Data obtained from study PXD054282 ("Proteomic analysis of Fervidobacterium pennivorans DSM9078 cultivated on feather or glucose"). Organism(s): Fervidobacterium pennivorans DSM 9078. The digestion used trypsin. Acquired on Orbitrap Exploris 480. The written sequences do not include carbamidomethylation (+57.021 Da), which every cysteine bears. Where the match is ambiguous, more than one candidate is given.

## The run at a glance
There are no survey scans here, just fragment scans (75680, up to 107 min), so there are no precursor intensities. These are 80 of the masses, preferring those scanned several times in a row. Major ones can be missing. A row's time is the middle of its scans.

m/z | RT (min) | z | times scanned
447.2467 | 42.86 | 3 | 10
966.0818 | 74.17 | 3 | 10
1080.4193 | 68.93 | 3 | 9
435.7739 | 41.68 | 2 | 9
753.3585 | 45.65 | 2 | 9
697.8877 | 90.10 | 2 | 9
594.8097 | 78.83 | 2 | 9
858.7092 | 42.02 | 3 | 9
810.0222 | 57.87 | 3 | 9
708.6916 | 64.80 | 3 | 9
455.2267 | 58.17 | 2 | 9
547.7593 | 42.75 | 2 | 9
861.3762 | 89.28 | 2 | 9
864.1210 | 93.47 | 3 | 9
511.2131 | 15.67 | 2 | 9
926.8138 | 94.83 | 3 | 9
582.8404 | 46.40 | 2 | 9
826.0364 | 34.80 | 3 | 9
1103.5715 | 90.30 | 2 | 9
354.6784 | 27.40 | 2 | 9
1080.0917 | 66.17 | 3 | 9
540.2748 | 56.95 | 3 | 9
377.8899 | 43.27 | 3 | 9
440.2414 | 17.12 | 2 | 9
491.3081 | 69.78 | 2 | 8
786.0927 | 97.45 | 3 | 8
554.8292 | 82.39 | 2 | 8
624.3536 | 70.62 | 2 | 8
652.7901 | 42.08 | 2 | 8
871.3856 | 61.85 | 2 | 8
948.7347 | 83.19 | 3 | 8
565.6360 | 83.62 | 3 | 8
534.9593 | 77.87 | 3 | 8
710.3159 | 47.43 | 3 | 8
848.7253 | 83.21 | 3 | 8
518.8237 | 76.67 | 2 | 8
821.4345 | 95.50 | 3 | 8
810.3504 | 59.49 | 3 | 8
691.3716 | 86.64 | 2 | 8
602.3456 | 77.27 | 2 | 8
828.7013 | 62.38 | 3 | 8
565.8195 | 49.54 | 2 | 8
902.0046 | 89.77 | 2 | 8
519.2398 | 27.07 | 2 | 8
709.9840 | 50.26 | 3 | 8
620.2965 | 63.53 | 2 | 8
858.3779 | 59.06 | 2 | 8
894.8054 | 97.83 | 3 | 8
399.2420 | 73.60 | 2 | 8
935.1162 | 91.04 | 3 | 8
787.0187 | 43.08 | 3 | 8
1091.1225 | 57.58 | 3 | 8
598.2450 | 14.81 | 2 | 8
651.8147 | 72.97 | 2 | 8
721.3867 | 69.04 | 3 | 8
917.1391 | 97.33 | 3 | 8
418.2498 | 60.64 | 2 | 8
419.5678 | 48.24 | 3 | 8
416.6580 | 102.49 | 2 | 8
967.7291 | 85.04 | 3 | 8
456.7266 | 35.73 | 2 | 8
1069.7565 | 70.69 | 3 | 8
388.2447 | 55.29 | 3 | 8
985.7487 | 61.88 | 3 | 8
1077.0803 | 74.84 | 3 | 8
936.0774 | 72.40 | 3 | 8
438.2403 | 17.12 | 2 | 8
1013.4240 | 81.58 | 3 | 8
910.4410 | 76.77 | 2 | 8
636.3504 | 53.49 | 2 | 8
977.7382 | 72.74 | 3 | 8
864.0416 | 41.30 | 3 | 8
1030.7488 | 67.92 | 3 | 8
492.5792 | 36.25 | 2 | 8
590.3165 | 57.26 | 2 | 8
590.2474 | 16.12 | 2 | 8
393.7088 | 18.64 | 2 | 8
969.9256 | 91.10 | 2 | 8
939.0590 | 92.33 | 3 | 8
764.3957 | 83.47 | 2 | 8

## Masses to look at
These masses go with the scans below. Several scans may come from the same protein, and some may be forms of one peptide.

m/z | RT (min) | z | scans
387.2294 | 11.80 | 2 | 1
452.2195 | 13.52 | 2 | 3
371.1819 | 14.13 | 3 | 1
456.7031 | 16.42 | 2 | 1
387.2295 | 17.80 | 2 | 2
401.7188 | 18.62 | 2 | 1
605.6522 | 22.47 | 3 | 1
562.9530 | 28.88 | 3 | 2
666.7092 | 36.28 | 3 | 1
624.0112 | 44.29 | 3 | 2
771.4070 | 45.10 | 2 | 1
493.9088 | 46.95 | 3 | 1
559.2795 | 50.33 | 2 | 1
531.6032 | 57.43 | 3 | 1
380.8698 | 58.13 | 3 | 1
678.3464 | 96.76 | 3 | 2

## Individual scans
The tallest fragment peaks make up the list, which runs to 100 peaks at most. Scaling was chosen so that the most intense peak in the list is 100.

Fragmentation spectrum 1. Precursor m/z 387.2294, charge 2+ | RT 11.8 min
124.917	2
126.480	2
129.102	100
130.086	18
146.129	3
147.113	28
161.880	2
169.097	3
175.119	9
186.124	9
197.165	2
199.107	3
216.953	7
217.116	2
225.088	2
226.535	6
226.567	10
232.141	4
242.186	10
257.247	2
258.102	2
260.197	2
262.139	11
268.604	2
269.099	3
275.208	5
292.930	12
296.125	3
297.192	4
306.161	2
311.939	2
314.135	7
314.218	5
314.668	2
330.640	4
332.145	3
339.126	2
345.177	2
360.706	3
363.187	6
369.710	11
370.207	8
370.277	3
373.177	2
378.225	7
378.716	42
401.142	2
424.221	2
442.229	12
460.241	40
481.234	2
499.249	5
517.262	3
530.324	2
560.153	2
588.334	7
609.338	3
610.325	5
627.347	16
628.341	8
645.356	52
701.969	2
Call: KGKPTDK, probability 0.99
Source protein: Beta-glucosidase/6-phospho-beta-glucosidase/beta-galactosidase (Ferpe_1843, H9UEF1)
Interpreted peaks:
129.102,y1-H2O
130.086,y1-NH3
147.113,y1
169.097,b2-NH3
186.124,b2
199.107,PT internal
262.139,y2
296.125,PTD-H2O internal
297.192,b3-NH3
314.135,PTD internal
314.218,b3
314.668,y6-NH3++
345.177,y3-H2O
363.187,y3
378.225,p-H2O++
378.716,p-NH3++
442.229,y4-H2O
460.241,y4
588.334,y5
609.338,b6-H2O
610.325,b6-NH3
627.347,b6
645.356,y6

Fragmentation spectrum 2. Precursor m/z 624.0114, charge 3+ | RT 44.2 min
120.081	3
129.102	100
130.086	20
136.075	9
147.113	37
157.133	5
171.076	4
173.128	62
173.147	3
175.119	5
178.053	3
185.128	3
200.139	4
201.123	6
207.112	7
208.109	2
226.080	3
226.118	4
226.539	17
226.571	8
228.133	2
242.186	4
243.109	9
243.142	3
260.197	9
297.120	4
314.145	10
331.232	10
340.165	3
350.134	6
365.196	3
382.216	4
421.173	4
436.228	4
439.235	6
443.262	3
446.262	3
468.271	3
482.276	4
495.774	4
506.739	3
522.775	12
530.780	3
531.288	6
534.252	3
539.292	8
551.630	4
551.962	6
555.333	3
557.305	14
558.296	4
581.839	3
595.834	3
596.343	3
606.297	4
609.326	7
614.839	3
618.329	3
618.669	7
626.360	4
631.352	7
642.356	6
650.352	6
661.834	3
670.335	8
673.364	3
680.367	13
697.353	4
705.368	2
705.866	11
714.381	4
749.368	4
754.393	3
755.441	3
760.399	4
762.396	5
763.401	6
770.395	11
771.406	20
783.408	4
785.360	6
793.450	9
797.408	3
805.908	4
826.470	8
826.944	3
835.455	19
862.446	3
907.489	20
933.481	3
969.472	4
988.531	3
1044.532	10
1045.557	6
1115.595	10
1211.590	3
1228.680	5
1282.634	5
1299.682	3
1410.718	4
Call: SLKNQALAHNLAYDAIK, probability 0.99
Source protein: Beta-glucosidase/6-phospho-beta-glucosidase/beta-galactosidase (Ferpe_1843, H9UEF1)
Interpreted peaks:
129.102,y1-H2O
130.086,y1-NH3
136.075,imm Y
147.113,y1
157.133,AL-CO internal
173.128,a2
185.128,AL internal
200.139,NL-CO internal
201.123,b2
228.133,NL internal
242.186,y2-H2O
243.109,NQ internal
260.197,y2
314.145,NQA internal
331.232,y3
350.134,AYD internal
365.196,HNL internal
421.173,AYDA internal
436.228,LAHN internal
443.262,b4
446.262,y4
482.276,b9++
522.775,y9++
530.780,b10-NH3++
539.292,b10++
557.305,y15+++
558.296,y10++
595.834,b11++
609.326,y5
614.839,y11++
618.329,p-NH3+++
631.352,b12++
642.356,b6
650.352,y12++
680.367,y6
705.368,y13-H2O++
705.866,y13-NH3++
714.381,y13++
755.441,b7
762.396,y14-H2O++
770.395,b14++
771.406,y14++
793.450,y7
797.408,b15-NH3++
805.908,b15++
826.470,b8
826.944,y15-NH3++
835.455,y15++
862.446,b16++
907.489,y8
1044.532,y9
1115.595,y10
1228.680,y11
1299.682,y12
1410.718,y13-NH3

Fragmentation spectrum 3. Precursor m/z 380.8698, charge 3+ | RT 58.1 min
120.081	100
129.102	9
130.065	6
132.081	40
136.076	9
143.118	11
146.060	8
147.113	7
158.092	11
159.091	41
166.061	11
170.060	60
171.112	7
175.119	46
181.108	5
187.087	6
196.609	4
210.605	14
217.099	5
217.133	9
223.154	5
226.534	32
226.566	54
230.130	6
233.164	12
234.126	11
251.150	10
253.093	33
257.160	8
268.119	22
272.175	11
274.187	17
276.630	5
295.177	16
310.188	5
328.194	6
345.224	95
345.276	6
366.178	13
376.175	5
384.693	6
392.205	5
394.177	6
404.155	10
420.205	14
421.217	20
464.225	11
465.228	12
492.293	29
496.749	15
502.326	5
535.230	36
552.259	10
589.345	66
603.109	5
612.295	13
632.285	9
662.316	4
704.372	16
Call: WIHDPFAVR, probability 0.99
Source protein: Beta-glucosidase/6-phospho-beta-glucosidase/beta-galactosidase (Ferpe_1843, H9UEF1)
Interpreted peaks:
120.081,imm F
143.118,AV-CO internal
158.092,y1-NH3
159.091,imm W
171.112,AV internal
175.119,y1
223.154,IH-CO internal
251.150,IH internal
253.093,HD internal
257.160,y2-NH3
272.175,a2
274.187,y2
276.630,b4++
295.177,y5++
328.194,y3-NH3
345.224,y3
366.178,IHD internal
421.217,y7++
492.293,y4
552.259,b4
589.345,y5
704.372,y6

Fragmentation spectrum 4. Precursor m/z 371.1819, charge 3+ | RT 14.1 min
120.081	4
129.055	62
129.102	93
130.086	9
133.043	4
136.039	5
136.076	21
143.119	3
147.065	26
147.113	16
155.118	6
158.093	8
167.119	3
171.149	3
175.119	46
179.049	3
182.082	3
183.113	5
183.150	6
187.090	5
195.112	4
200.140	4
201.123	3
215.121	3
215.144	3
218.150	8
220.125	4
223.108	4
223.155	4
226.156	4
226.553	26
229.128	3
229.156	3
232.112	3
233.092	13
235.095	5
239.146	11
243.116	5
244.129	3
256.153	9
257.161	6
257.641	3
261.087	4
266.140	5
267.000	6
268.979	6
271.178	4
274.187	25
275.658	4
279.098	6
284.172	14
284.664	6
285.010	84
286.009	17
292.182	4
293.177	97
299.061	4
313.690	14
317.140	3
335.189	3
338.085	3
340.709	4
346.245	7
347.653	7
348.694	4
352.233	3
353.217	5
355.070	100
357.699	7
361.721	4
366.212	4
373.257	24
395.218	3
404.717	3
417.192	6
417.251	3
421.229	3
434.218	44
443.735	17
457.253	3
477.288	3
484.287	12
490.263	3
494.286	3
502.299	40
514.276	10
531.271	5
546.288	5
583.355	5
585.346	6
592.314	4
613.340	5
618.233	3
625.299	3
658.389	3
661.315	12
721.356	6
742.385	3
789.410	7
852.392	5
Call: KMMEDMKAK, probability 0.90
Source protein: Beta-glucosidase/6-phospho-beta-glucosidase/beta-galactosidase (Ferpe_1843, H9UEF1)
Interpreted peaks:
129.102,y1-H2O
130.086,y1-NH3
147.113,y1
187.090,b3-H2O++
200.140,y2-H2O
201.123,y2-NH3
218.150,y2
239.146,y4++
243.116,b2-NH3
346.245,y3
477.288,y4
592.314,y5
618.233,b5-NH3
721.356,y6
852.392,y7

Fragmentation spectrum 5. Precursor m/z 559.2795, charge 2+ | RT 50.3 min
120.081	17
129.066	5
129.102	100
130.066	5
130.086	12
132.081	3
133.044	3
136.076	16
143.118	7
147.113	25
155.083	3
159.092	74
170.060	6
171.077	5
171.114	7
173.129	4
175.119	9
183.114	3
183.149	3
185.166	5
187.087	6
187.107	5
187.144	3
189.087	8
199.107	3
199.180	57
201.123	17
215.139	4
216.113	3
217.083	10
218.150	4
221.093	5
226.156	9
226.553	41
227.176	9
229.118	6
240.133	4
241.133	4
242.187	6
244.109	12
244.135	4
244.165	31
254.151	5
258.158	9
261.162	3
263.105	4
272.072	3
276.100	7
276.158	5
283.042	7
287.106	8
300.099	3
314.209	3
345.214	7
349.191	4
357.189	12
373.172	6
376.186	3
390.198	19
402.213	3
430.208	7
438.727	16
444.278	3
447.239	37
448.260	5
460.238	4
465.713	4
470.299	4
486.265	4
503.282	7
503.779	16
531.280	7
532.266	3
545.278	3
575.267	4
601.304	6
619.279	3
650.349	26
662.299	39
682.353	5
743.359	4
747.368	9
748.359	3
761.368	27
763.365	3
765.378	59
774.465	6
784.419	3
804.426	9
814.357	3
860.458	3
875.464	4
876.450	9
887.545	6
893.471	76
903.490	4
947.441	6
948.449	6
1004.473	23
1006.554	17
Call: LGWVSDDTPK, probability 0.99
Source protein: Beta-glucosidase/6-phospho-beta-glucosidase/beta-galactosidase (Ferpe_1843, H9UEF1)
Interpreted peaks:
129.102,y1-H2O
130.086,y1-NH3
143.118,a2
147.113,y1
159.092,imm W
171.114,b2
226.156,y2-H2O
244.165,y2
345.214,y3
357.189,b3
430.208,GWVS internal
460.238,y4
465.713,y8-NH3++
575.267,y5
662.299,y6
743.359,y7-H2O
761.368,y7
947.441,y8
948.449,y8 isotope
1004.473,y9

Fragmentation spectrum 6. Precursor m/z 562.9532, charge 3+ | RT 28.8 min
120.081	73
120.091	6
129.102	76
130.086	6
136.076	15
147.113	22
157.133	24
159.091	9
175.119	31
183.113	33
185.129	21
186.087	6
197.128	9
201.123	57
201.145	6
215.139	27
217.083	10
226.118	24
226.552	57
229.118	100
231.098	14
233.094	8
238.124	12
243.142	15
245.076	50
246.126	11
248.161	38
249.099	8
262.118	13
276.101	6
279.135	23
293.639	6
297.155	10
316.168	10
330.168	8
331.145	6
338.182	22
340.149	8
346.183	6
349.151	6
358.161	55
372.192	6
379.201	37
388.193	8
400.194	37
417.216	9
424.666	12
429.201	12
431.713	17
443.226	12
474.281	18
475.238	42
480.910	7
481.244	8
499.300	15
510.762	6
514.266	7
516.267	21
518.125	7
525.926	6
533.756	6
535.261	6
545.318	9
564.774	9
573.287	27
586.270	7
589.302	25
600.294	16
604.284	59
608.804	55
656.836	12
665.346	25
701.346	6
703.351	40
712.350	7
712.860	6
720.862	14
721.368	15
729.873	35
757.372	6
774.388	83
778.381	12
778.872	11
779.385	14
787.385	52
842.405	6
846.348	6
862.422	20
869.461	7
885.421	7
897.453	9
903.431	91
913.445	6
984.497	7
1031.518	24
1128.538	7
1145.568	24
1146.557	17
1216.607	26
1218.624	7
Call: LDEIANKEAVEHYR, probability 0.99
Source protein: Beta-glucosidase/6-phospho-beta-glucosidase/beta-galactosidase (Ferpe_1843, H9UEF1)
Interpreted peaks:
136.076,imm Y
157.133,IA-CO internal
175.119,y1
185.129,IA internal
186.087,AN internal
201.123,a2
217.083,DE-CO internal
229.118,b2
238.124,y3++
245.076,DE internal
293.639,y4-H2O++
330.168,a3
338.182,y2
340.149,b3-H2O
358.161,b3
429.201,DEIA internal
443.226,ANKE internal
475.238,y3
516.267,y8++
564.774,y9-NH3++
573.287,y9++
586.270,y4-H2O
600.294,y10-NH3++
604.284,y4
608.804,y10++
656.836,y11-NH3++
665.346,y11++
703.351,y5
720.862,y12-H2O++
721.368,y12-H2O++ isotope
729.873,y12++
774.388,y6
778.381,y13-H2O++
778.872,y13-NH3++
787.385,y13++
885.421,y7-H2O
903.431,y7
984.497,b9
1031.518,y8
1128.538,y9-NH3
1145.568,y9
1216.607,y10

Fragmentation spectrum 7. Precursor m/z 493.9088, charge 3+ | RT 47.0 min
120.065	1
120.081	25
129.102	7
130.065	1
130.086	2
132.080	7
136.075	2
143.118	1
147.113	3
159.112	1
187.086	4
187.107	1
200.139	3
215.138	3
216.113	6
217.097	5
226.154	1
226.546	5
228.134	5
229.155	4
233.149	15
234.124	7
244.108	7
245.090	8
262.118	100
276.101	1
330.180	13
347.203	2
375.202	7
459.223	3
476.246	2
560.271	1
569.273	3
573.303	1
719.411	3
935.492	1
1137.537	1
Call: GWVSDDTPKEFAK, probability 0.90
Source protein: Beta-glucosidase/6-phospho-beta-glucosidase/beta-galactosidase (Ferpe_1843, H9UEF1)
Interpreted peaks:
120.081,imm F
129.102,y1-H2O
130.086,y1-NH3
147.113,y1
200.139,y2-H2O
216.113,a2
244.108,b2
476.246,y4-H2O
560.271,y10-H2O++
569.273,y10++
573.303,PKEFA internal
719.411,y6
935.492,y8
1137.537,y10

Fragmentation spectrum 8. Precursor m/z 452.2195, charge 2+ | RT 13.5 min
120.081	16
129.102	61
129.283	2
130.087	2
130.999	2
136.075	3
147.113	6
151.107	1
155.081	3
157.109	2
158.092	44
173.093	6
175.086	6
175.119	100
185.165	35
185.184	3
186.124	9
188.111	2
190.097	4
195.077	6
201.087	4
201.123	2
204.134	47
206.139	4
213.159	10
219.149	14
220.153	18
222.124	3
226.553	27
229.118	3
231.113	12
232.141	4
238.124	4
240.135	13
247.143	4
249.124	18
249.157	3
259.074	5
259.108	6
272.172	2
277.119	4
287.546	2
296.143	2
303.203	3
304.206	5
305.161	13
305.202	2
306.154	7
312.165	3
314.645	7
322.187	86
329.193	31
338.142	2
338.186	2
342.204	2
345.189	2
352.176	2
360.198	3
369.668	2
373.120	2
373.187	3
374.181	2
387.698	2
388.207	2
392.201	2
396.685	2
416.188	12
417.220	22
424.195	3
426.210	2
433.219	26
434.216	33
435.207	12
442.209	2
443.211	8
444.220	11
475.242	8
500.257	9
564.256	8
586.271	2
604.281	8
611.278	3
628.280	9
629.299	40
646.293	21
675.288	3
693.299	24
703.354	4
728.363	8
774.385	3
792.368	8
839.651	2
Relative to scan 6, this peptide measures about 783.41 Da lighter. The peaks in common include scan 6's y1, y2, y3, y4, y5 and y6. Shifted by that mass: scan 6's b9 to 201.087 (b2 here).
Call: EAVEHYR, probability 0.99
Source protein: Beta-glucosidase/6-phospho-beta-glucosidase/beta-galactosidase (Ferpe_1843, H9UEF1)
Interpreted peaks:
136.075,imm Y
157.109,y1-H2O
158.092,y1-NH3
173.093,a2
175.119,y1
201.087,b2
338.186,y2
352.176,y5++
387.698,y6++
443.211,p-H2O++
475.242,y3
586.271,y4-H2O
604.281,y4
703.354,y5
774.385,y6

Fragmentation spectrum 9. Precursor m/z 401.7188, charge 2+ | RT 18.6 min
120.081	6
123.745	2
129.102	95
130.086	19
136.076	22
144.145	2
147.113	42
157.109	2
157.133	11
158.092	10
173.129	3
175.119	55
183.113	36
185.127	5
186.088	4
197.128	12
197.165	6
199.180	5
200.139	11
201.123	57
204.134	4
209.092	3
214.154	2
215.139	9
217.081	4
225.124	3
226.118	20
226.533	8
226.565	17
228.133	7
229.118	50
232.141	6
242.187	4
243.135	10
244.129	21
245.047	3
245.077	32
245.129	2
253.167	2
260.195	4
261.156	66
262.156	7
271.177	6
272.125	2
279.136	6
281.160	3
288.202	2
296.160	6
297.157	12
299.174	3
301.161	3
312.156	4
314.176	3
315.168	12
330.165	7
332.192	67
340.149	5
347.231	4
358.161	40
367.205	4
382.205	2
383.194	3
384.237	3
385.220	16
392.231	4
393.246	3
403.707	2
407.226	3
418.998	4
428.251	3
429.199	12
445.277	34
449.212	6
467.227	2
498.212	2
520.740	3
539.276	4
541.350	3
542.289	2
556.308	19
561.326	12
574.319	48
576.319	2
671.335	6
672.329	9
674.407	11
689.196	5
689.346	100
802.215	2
Compared with scan 6, this peptide measures about 884.41 Da lighter. The peaks in common include that scan's b2 and b3. Shifted by that mass: that scan's y9 to 261.156 (y2 here), y10 to 332.192 (y3 here).
Call: LDEIANK, probability 0.98
Source protein: Beta-glucosidase/6-phospho-beta-glucosidase/beta-galactosidase (Ferpe_1843, H9UEF1)
Interpreted peaks:
129.102,y1-H2O
130.086,y1-NH3
147.113,y1
157.133,IA-CO internal
158.092,AN-CO internal
185.127,IA internal
186.088,AN internal
201.123,a2
215.139,EI-CO internal
217.081,DE-CO internal
225.124,EI-H2O internal
229.118,b2
243.135,EI internal
244.129,y2-NH3
245.077,DE internal
261.156,y2
299.174,IAN internal
315.168,y3-NH3
330.165,a3
332.192,y3
340.149,b3-H2O
358.161,b3
428.251,y4-NH3
429.199,DEIA internal
445.277,y4
556.308,y5-H2O
574.319,y5
671.335,y6-H2O
689.346,y6

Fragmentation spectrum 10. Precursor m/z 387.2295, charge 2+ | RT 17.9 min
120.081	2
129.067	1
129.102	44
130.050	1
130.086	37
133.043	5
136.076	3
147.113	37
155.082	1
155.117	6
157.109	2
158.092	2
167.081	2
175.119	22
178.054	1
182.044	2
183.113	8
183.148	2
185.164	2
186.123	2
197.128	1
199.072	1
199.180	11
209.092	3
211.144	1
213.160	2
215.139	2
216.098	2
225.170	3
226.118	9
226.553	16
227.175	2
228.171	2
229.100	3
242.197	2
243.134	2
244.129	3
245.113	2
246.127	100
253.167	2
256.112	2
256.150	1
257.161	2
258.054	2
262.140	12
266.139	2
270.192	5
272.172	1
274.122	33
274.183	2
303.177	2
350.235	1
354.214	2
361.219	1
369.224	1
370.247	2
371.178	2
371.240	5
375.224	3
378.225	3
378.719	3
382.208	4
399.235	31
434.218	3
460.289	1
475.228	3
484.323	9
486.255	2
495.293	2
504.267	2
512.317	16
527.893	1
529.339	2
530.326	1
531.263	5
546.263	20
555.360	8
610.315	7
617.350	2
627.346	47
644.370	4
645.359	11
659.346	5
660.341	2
The same precursor as scan 1, but 6 min later. Shared peaks include that scan's b2, b6, y1, y2 and y6.
Call: KGKPTDK, probability 0.65; anything else, probability 0.35
Source protein: Beta-glucosidase/6-phospho-beta-glucosidase/beta-galactosidase (Ferpe_1843, H9UEF1), if the peptide is right
Interpreted peaks:
129.102,y1-H2O
130.086,y1-NH3
147.113,y1
186.123,b2
244.129,y2-H2O
245.113,y2-NH3
262.140,y2
378.225,p-H2O++
378.719,p-NH3++
484.323,a5
495.293,b5-NH3
512.317,b5
610.315,b6-NH3
627.346,b6
645.359,y6

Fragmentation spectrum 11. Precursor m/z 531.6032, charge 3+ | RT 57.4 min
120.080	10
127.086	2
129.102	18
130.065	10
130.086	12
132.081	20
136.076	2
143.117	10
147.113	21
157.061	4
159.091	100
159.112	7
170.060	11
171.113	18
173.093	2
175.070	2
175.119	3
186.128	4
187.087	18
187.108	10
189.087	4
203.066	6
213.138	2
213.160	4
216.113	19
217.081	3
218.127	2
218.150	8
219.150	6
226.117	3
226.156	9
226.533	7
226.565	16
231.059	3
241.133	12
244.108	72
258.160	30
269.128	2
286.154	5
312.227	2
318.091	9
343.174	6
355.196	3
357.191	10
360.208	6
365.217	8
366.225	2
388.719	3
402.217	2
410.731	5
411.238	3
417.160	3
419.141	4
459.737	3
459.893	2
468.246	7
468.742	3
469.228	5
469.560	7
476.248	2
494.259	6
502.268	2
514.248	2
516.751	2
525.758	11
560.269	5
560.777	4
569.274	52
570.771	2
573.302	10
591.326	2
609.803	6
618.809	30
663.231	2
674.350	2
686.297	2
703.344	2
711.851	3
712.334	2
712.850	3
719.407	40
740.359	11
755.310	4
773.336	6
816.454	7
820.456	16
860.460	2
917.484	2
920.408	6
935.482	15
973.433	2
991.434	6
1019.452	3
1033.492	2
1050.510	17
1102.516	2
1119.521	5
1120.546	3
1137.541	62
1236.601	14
Against scan 7, the neutral mass is about 113.08 Da heavier. The peaks in common include scan 7's y1, y6, y8, y10 and y10++. Shifted by that mass: scan 7's b2 to 357.191 (b3 here).
Call: LGWVSDDTPKEFAK, probability 0.99
Source protein: Beta-glucosidase/6-phospho-beta-glucosidase/beta-galactosidase (Ferpe_1843, H9UEF1)
Interpreted peaks:
120.080,imm F
129.102,y1-H2O
130.086,y1-NH3
143.117,a2
147.113,y1
159.091,imm W
159.112,VS-CO internal
171.113,b2
175.070,SD-CO internal
187.108,VS internal
189.087,DT-CO internal
203.066,SD internal
216.113,GW-CO internal
217.081,DT internal
218.150,y2
226.156,PK internal
231.059,DD internal
244.108,GW internal
258.160,WV-CO internal
286.154,WV internal
318.091,SDD internal
343.174,GWV internal
355.196,PKE internal
357.191,b3
360.208,y6++
365.217,y3
402.217,y7-NH3++
410.731,y7++
417.160,VSDD internal
419.141,SDDT internal
468.246,y8++
476.248,y4-H2O
494.259,y4
502.268,PKEF internal
516.751,y9-H2O++
525.758,y9++
560.269,y10-H2O++
569.274,y10++
573.302,PKEFA internal
609.803,y11-H2O++
618.809,y11++
711.851,y12++
719.407,y6
740.359,y13++
820.456,y7
935.482,y8
1033.492,y9-NH3
1050.510,y9
1119.521,y10-H2O
1137.541,y10
1236.601,y11

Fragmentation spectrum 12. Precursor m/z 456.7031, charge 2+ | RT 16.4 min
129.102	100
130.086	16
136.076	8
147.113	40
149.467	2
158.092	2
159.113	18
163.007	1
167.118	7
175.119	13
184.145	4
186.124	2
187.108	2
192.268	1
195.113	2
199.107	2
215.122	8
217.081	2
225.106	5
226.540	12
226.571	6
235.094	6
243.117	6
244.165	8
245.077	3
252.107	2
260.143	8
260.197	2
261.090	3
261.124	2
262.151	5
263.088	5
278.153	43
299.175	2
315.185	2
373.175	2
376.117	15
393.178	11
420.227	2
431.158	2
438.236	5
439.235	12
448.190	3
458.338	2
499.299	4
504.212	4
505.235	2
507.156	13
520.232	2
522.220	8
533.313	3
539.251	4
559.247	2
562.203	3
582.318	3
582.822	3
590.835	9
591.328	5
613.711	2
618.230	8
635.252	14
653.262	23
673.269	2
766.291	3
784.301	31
Relative to scan 4, the neutral mass is about 199.13 Da lighter. The peaks in common include that scan's y1. Shifted by that mass: that scan's y4 to 278.153 (y2 here), y5 to 393.178 (y3 here), y6 to 522.220 (y4 here), y7 to 653.262 (y5 here).
Call: KMMEDMK, probability 0.99
Source protein: Beta-glucosidase/6-phospho-beta-glucosidase/beta-galactosidase (Ferpe_1843, H9UEF1)
Interpreted peaks:
129.102,y1-H2O
130.086,y1-NH3
147.113,y1
217.081,ED-CO internal
235.094,MM-CO internal
243.117,b2-NH3
245.077,ED internal
260.143,b2
261.090,ME internal
261.124,y2-NH3
263.088,MM internal
278.153,y2
373.175,b3-H2O
376.117,MED internal
393.178,y3
448.190,p-NH3++
504.212,y4-H2O
507.156,MMED internal
522.220,y4
618.230,b5-NH3
635.252,b5
653.262,y5
766.291,b6
784.301,y6

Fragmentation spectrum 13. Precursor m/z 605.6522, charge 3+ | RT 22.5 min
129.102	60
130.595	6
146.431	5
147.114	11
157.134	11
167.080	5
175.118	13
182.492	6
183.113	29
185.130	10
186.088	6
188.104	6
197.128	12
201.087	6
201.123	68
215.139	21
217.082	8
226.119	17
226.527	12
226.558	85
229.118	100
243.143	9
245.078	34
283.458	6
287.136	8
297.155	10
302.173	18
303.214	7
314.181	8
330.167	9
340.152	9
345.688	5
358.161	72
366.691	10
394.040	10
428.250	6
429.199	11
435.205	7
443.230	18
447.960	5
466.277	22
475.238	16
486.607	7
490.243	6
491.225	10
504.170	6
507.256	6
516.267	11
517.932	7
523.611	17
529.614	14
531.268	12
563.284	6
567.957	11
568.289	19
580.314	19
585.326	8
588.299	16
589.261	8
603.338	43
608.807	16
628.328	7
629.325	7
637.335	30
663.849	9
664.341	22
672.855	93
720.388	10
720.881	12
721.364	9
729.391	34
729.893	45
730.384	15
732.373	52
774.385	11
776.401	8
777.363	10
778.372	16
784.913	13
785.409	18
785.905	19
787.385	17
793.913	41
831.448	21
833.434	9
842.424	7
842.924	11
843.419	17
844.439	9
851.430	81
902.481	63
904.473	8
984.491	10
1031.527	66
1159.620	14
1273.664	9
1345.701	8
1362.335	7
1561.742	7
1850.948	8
Compared with scan 6, the neutral mass is about 128.10 Da heavier. Shared peaks include scan 6's b2, b3 and b9. Shifted by that mass, divided by the ion's charge: scan 6's y1 to 303.214 (y2 here), y2 to 466.277 (y3 here), y3 to 603.338 (y4 here), y3++ to 302.173 (y4++ here), y4 to 732.373 (y5 here).
Call: LDEIANKEAVEHYRK, probability 0.99
Source protein: Beta-glucosidase/6-phospho-beta-glucosidase/beta-galactosidase (Ferpe_1843, H9UEF1)
Interpreted peaks:
129.102,y1-H2O
147.114,y1
157.134,IA-CO internal
185.130,IA internal
186.088,AN internal
201.087,EA internal
201.123,a2
217.082,DE-CO internal
229.118,b2
243.143,NK internal
245.078,DE internal
302.173,y4++
303.214,y2
314.181,ANK internal
330.167,a3
340.152,b3-H2O
358.161,b3
366.691,y5++
428.250,KEAV internal
429.199,DEIA internal
443.230,y7-NH3++
466.277,y3
507.256,y8-H2O++
516.267,y8++
529.614,y13+++
567.957,y14+++
568.289,y14+++ isotope
580.314,y9++
585.326,y4-H2O
603.338,y4
628.328,y10-H2O++
637.335,y10++
663.849,y11-H2O++
664.341,y11-NH3++
672.855,y11++
720.388,y12-H2O++
720.881,y12-NH3++
729.391,y12++
729.893,y12++ isotope
732.373,y5
784.913,y13-H2O++
785.409,y13-NH3++
785.905,y13-NH3++ isotope
793.913,y13++
831.448,y6
842.424,y14-H2O++
842.924,y14-NH3++
843.419,y14-NH3++ isotope
851.430,y14++
902.481,y7
984.491,b9
1031.527,y8
1159.620,y9
1273.664,y10

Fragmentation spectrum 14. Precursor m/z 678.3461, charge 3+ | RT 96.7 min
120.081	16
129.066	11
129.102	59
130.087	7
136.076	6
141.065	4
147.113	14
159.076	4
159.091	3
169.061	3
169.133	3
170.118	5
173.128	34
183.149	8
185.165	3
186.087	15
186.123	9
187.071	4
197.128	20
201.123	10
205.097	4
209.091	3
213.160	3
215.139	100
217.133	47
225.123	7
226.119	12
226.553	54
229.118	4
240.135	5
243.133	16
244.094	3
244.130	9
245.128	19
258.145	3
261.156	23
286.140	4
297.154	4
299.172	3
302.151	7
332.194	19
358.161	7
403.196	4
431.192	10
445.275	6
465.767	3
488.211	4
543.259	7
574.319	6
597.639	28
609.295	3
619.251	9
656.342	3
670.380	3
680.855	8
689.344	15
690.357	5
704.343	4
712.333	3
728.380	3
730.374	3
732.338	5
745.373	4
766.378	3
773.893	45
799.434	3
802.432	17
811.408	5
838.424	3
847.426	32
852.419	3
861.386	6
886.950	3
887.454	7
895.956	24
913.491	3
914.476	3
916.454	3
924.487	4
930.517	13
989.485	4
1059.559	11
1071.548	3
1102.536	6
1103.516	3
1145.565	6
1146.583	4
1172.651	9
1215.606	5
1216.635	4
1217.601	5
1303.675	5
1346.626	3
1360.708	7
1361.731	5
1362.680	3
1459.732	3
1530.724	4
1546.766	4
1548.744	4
Compared with scan 9, this peptide measures about 1230.59 Da heavier. The peaks in common include scan 9's y1, y2, y3, y4, y5 and y6. Shifted by that mass: scan 9's b2 to 1459.732 (b13 here).
Call: EIPFGEGMLEKLDEIANK, probability 0.99
Source protein: Beta-glucosidase/6-phospho-beta-glucosidase/beta-galactosidase (Ferpe_1843, H9UEF1)
Interpreted peaks:
120.081,imm F
129.102,y1-H2O
130.087,y1-NH3
147.113,y1
159.076,GE-CO internal
169.061,GE-H2O internal
186.087,AN internal
187.071,GE internal
201.123,LD-CO internal
205.097,FG internal
215.139,a2
217.133,PF-CO internal
225.123,b2-H2O
229.118,LD internal
240.135,EK-H2O internal
243.133,b2
244.094,GEG internal
244.130,y2-NH3
245.128,PF internal
258.145,EK internal
261.156,y2
299.172,IAN internal
302.151,PFG internal
332.194,y3
358.161,LDE internal
431.192,PFGE internal
445.275,y4
465.767,y8++
488.211,PFGEG internal
574.319,y5
597.639,y16+++
619.251,PFGEGM internal
680.855,y12++
689.344,y6
712.333,b7-H2O
730.374,b13++
745.373,y13++
773.893,y14++
802.432,y7
838.424,y15-H2O++
847.426,y15++
861.386,b8
886.950,b16++
887.454,y16-NH3++
895.956,y16++
913.491,y8-NH3
930.517,y8
1059.559,y9
1103.516,b10
1172.651,y10
1303.675,y11
1360.708,y12
1459.732,b13
1546.766,y14

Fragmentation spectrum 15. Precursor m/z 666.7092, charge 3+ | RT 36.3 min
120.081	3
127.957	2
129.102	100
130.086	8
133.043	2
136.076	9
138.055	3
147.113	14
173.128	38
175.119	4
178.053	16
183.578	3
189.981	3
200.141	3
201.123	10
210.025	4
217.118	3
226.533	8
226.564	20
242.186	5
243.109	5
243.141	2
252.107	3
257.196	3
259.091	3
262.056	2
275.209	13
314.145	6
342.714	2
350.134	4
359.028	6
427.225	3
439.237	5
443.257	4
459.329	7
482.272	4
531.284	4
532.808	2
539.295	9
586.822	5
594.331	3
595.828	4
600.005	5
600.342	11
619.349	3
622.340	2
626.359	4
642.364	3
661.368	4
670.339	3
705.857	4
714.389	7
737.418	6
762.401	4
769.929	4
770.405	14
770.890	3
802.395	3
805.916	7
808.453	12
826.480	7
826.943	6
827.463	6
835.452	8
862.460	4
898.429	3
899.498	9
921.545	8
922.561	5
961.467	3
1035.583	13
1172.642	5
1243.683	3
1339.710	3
Relative to scan 2, the neutral mass is about 128.09 Da heavier. Shared peaks include scan 2's b8, b9++, b10++, b11++, b14++, b15++, b16++ and y1. Moved by the same mass: that scan's y3 to 459.329 (y4 here), y5 to 737.418 (y6 here), y6 to 808.453 (y7 here), y7 to 921.545 (y8 here), y8 to 1035.583 (y9 here).
Call: SLKNQALAHNLAYDAIKK, probability 0.99
Source protein: Beta-glucosidase/6-phospho-beta-glucosidase/beta-galactosidase (Ferpe_1843, H9UEF1)
Interpreted peaks:
129.102,y1-H2O
130.086,y1-NH3
136.076,imm Y
147.113,y1
173.128,a2
201.123,b2
242.186,LK internal
243.109,NQ internal
252.107,HN internal
257.196,y2-H2O
275.209,y2
314.145,NQA internal
350.134,AYD internal
443.257,b4
459.329,y4
482.272,b9++
539.295,b10++
586.822,y10++
595.828,b11++
600.005,y16+++
600.342,y16+++ isotope
622.340,y11++
642.364,b6
737.418,y6
769.929,y14-NH3++
770.405,b14++
805.916,b15++
808.453,y7
826.480,b8
826.943,y15-NH3++
835.452,y15++
862.460,b16++
899.498,y16++
921.545,y8
1035.583,y9
1172.642,y10
1243.683,y11

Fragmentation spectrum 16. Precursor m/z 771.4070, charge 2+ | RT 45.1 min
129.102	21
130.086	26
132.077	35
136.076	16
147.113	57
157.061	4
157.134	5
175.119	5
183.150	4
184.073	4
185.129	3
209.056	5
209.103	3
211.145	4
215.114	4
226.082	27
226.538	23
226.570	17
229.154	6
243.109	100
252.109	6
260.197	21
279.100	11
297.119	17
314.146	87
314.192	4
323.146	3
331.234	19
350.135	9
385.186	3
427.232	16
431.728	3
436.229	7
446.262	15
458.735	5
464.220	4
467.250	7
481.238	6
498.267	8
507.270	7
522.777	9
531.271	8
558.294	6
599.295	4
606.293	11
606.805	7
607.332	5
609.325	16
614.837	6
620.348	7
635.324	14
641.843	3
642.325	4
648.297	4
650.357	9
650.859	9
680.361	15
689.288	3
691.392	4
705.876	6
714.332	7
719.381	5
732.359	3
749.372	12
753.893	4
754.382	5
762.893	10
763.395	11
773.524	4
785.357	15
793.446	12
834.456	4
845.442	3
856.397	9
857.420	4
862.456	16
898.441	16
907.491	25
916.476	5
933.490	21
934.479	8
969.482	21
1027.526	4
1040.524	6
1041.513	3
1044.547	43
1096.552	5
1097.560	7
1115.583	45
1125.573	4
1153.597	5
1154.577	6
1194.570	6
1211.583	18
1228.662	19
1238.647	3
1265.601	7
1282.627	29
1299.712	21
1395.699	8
Relative to scan 2, the neutral mass is about 328.21 Da lighter. Recurring here: that scan's y8, y9, y9++, y10, y10++, y11, y11++ and y12++. Shifted by that mass, divided by the ion's charge: that scan's b6 to 314.146 (b3 here), b7 to 427.232 (b4 here), b8 to 498.267 (b5 here), b11++ to 431.728 (b8++ here), b12++ to 467.250 (b9++ here).
Call: NQALAHNLAYDAIK, probability 0.99
Source protein: Beta-glucosidase/6-phospho-beta-glucosidase/beta-galactosidase (Ferpe_1843, H9UEF1)
Interpreted peaks:
129.102,y1-H2O
130.086,y1-NH3
136.076,imm Y
147.113,y1
157.134,AL-CO internal
185.129,AL internal
209.103,AH internal
215.114,a2
226.082,b2-NH3
243.109,b2
252.109,HN internal
260.197,y2
279.100,YD internal
297.119,b3-NH3
314.146,b3
323.146,AHN internal
331.234,y3
350.135,AYD internal
427.232,b4
431.728,b8++
436.229,LAHN internal
446.262,y4
458.735,b9-NH3++
467.250,b9++
481.238,b5-NH3
498.267,b5
522.777,y9++
558.294,y10++
606.293,b11++
607.332,a6
609.325,y5
614.837,y11++
635.324,b6
641.843,y12-NH3++
650.357,y12++
650.859,y12++ isotope
680.361,y6
705.876,y13-NH3++
749.372,b7
762.893,p-NH3++
763.395,p-NH3++ isotope
793.446,y7
834.456,a8
862.456,b8
907.491,y8
933.490,b9
1027.526,y9-NH3
1044.547,y9
1096.552,b10
1115.583,y10
1211.583,b11
1228.662,y11
1265.601,b12-NH3
1282.627,b12
1299.712,y12
1395.699,b13

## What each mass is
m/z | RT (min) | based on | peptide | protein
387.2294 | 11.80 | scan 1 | KGKPTDK | Beta-glucosidase/6-phospho-beta-glucosidase/beta-galactosidase (H9UEF1)
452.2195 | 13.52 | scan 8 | EAVEHYR | Beta-glucosidase/6-phospho-beta-glucosidase/beta-galactosidase (H9UEF1)
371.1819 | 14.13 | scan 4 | KMMEDMKAK | Beta-glucosidase/6-phospho-beta-glucosidase/beta-galactosidase (H9UEF1)
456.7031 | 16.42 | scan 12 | KMMEDMK | Beta-glucosidase/6-phospho-beta-glucosidase/beta-galactosidase (H9UEF1)
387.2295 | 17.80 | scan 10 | KGKPTDK (uncertain) | Beta-glucosidase/6-phospho-beta-glucosidase/beta-galactosidase (H9UEF1), if the peptide is right
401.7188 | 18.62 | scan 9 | LDEIANK | Beta-glucosidase/6-phospho-beta-glucosidase/beta-galactosidase (H9UEF1)
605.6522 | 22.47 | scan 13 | LDEIANKEAVEHYRK | Beta-glucosidase/6-phospho-beta-glucosidase/beta-galactosidase (H9UEF1)
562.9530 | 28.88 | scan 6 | LDEIANKEAVEHYR | Beta-glucosidase/6-phospho-beta-glucosidase/beta-galactosidase (H9UEF1)
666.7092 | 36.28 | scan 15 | SLKNQALAHNLAYDAIKK | Beta-glucosidase/6-phospho-beta-glucosidase/beta-galactosidase (H9UEF1)
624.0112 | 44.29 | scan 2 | SLKNQALAHNLAYDAIK | Beta-glucosidase/6-phospho-beta-glucosidase/beta-galactosidase (H9UEF1)
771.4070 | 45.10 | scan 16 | NQALAHNLAYDAIK | Beta-glucosidase/6-phospho-beta-glucosidase/beta-galactosidase (H9UEF1)
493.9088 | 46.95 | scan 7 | GWVSDDTPKEFAK | Beta-glucosidase/6-phospho-beta-glucosidase/beta-galactosidase (H9UEF1)
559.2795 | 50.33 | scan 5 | LGWVSDDTPK | Beta-glucosidase/6-phospho-beta-glucosidase/beta-galactosidase (H9UEF1)
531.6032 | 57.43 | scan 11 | LGWVSDDTPKEFAK | Beta-glucosidase/6-phospho-beta-glucosidase/beta-galactosidase (H9UEF1)
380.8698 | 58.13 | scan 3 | WIHDPFAVR | Beta-glucosidase/6-phospho-beta-glucosidase/beta-galactosidase (H9UEF1)
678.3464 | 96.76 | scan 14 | EIPFGEGMLEKLDEIANK | Beta-glucosidase/6-phospho-beta-glucosidase/beta-galactosidase (H9UEF1)

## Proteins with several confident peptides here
- Scans 1, 2, 3, 4, 5, 6, 7, 8, 9, 11, 12, 13, 14, 15 and 16: 15 peptides of Beta-glucosidase/6-phospho-beta-glucosidase/beta-galactosidase (Ferpe_1843, H9UEF1). These scans cover residues 95-128, 144-173 and 223-240 of its 465 residues. Scan 10 may belong here too.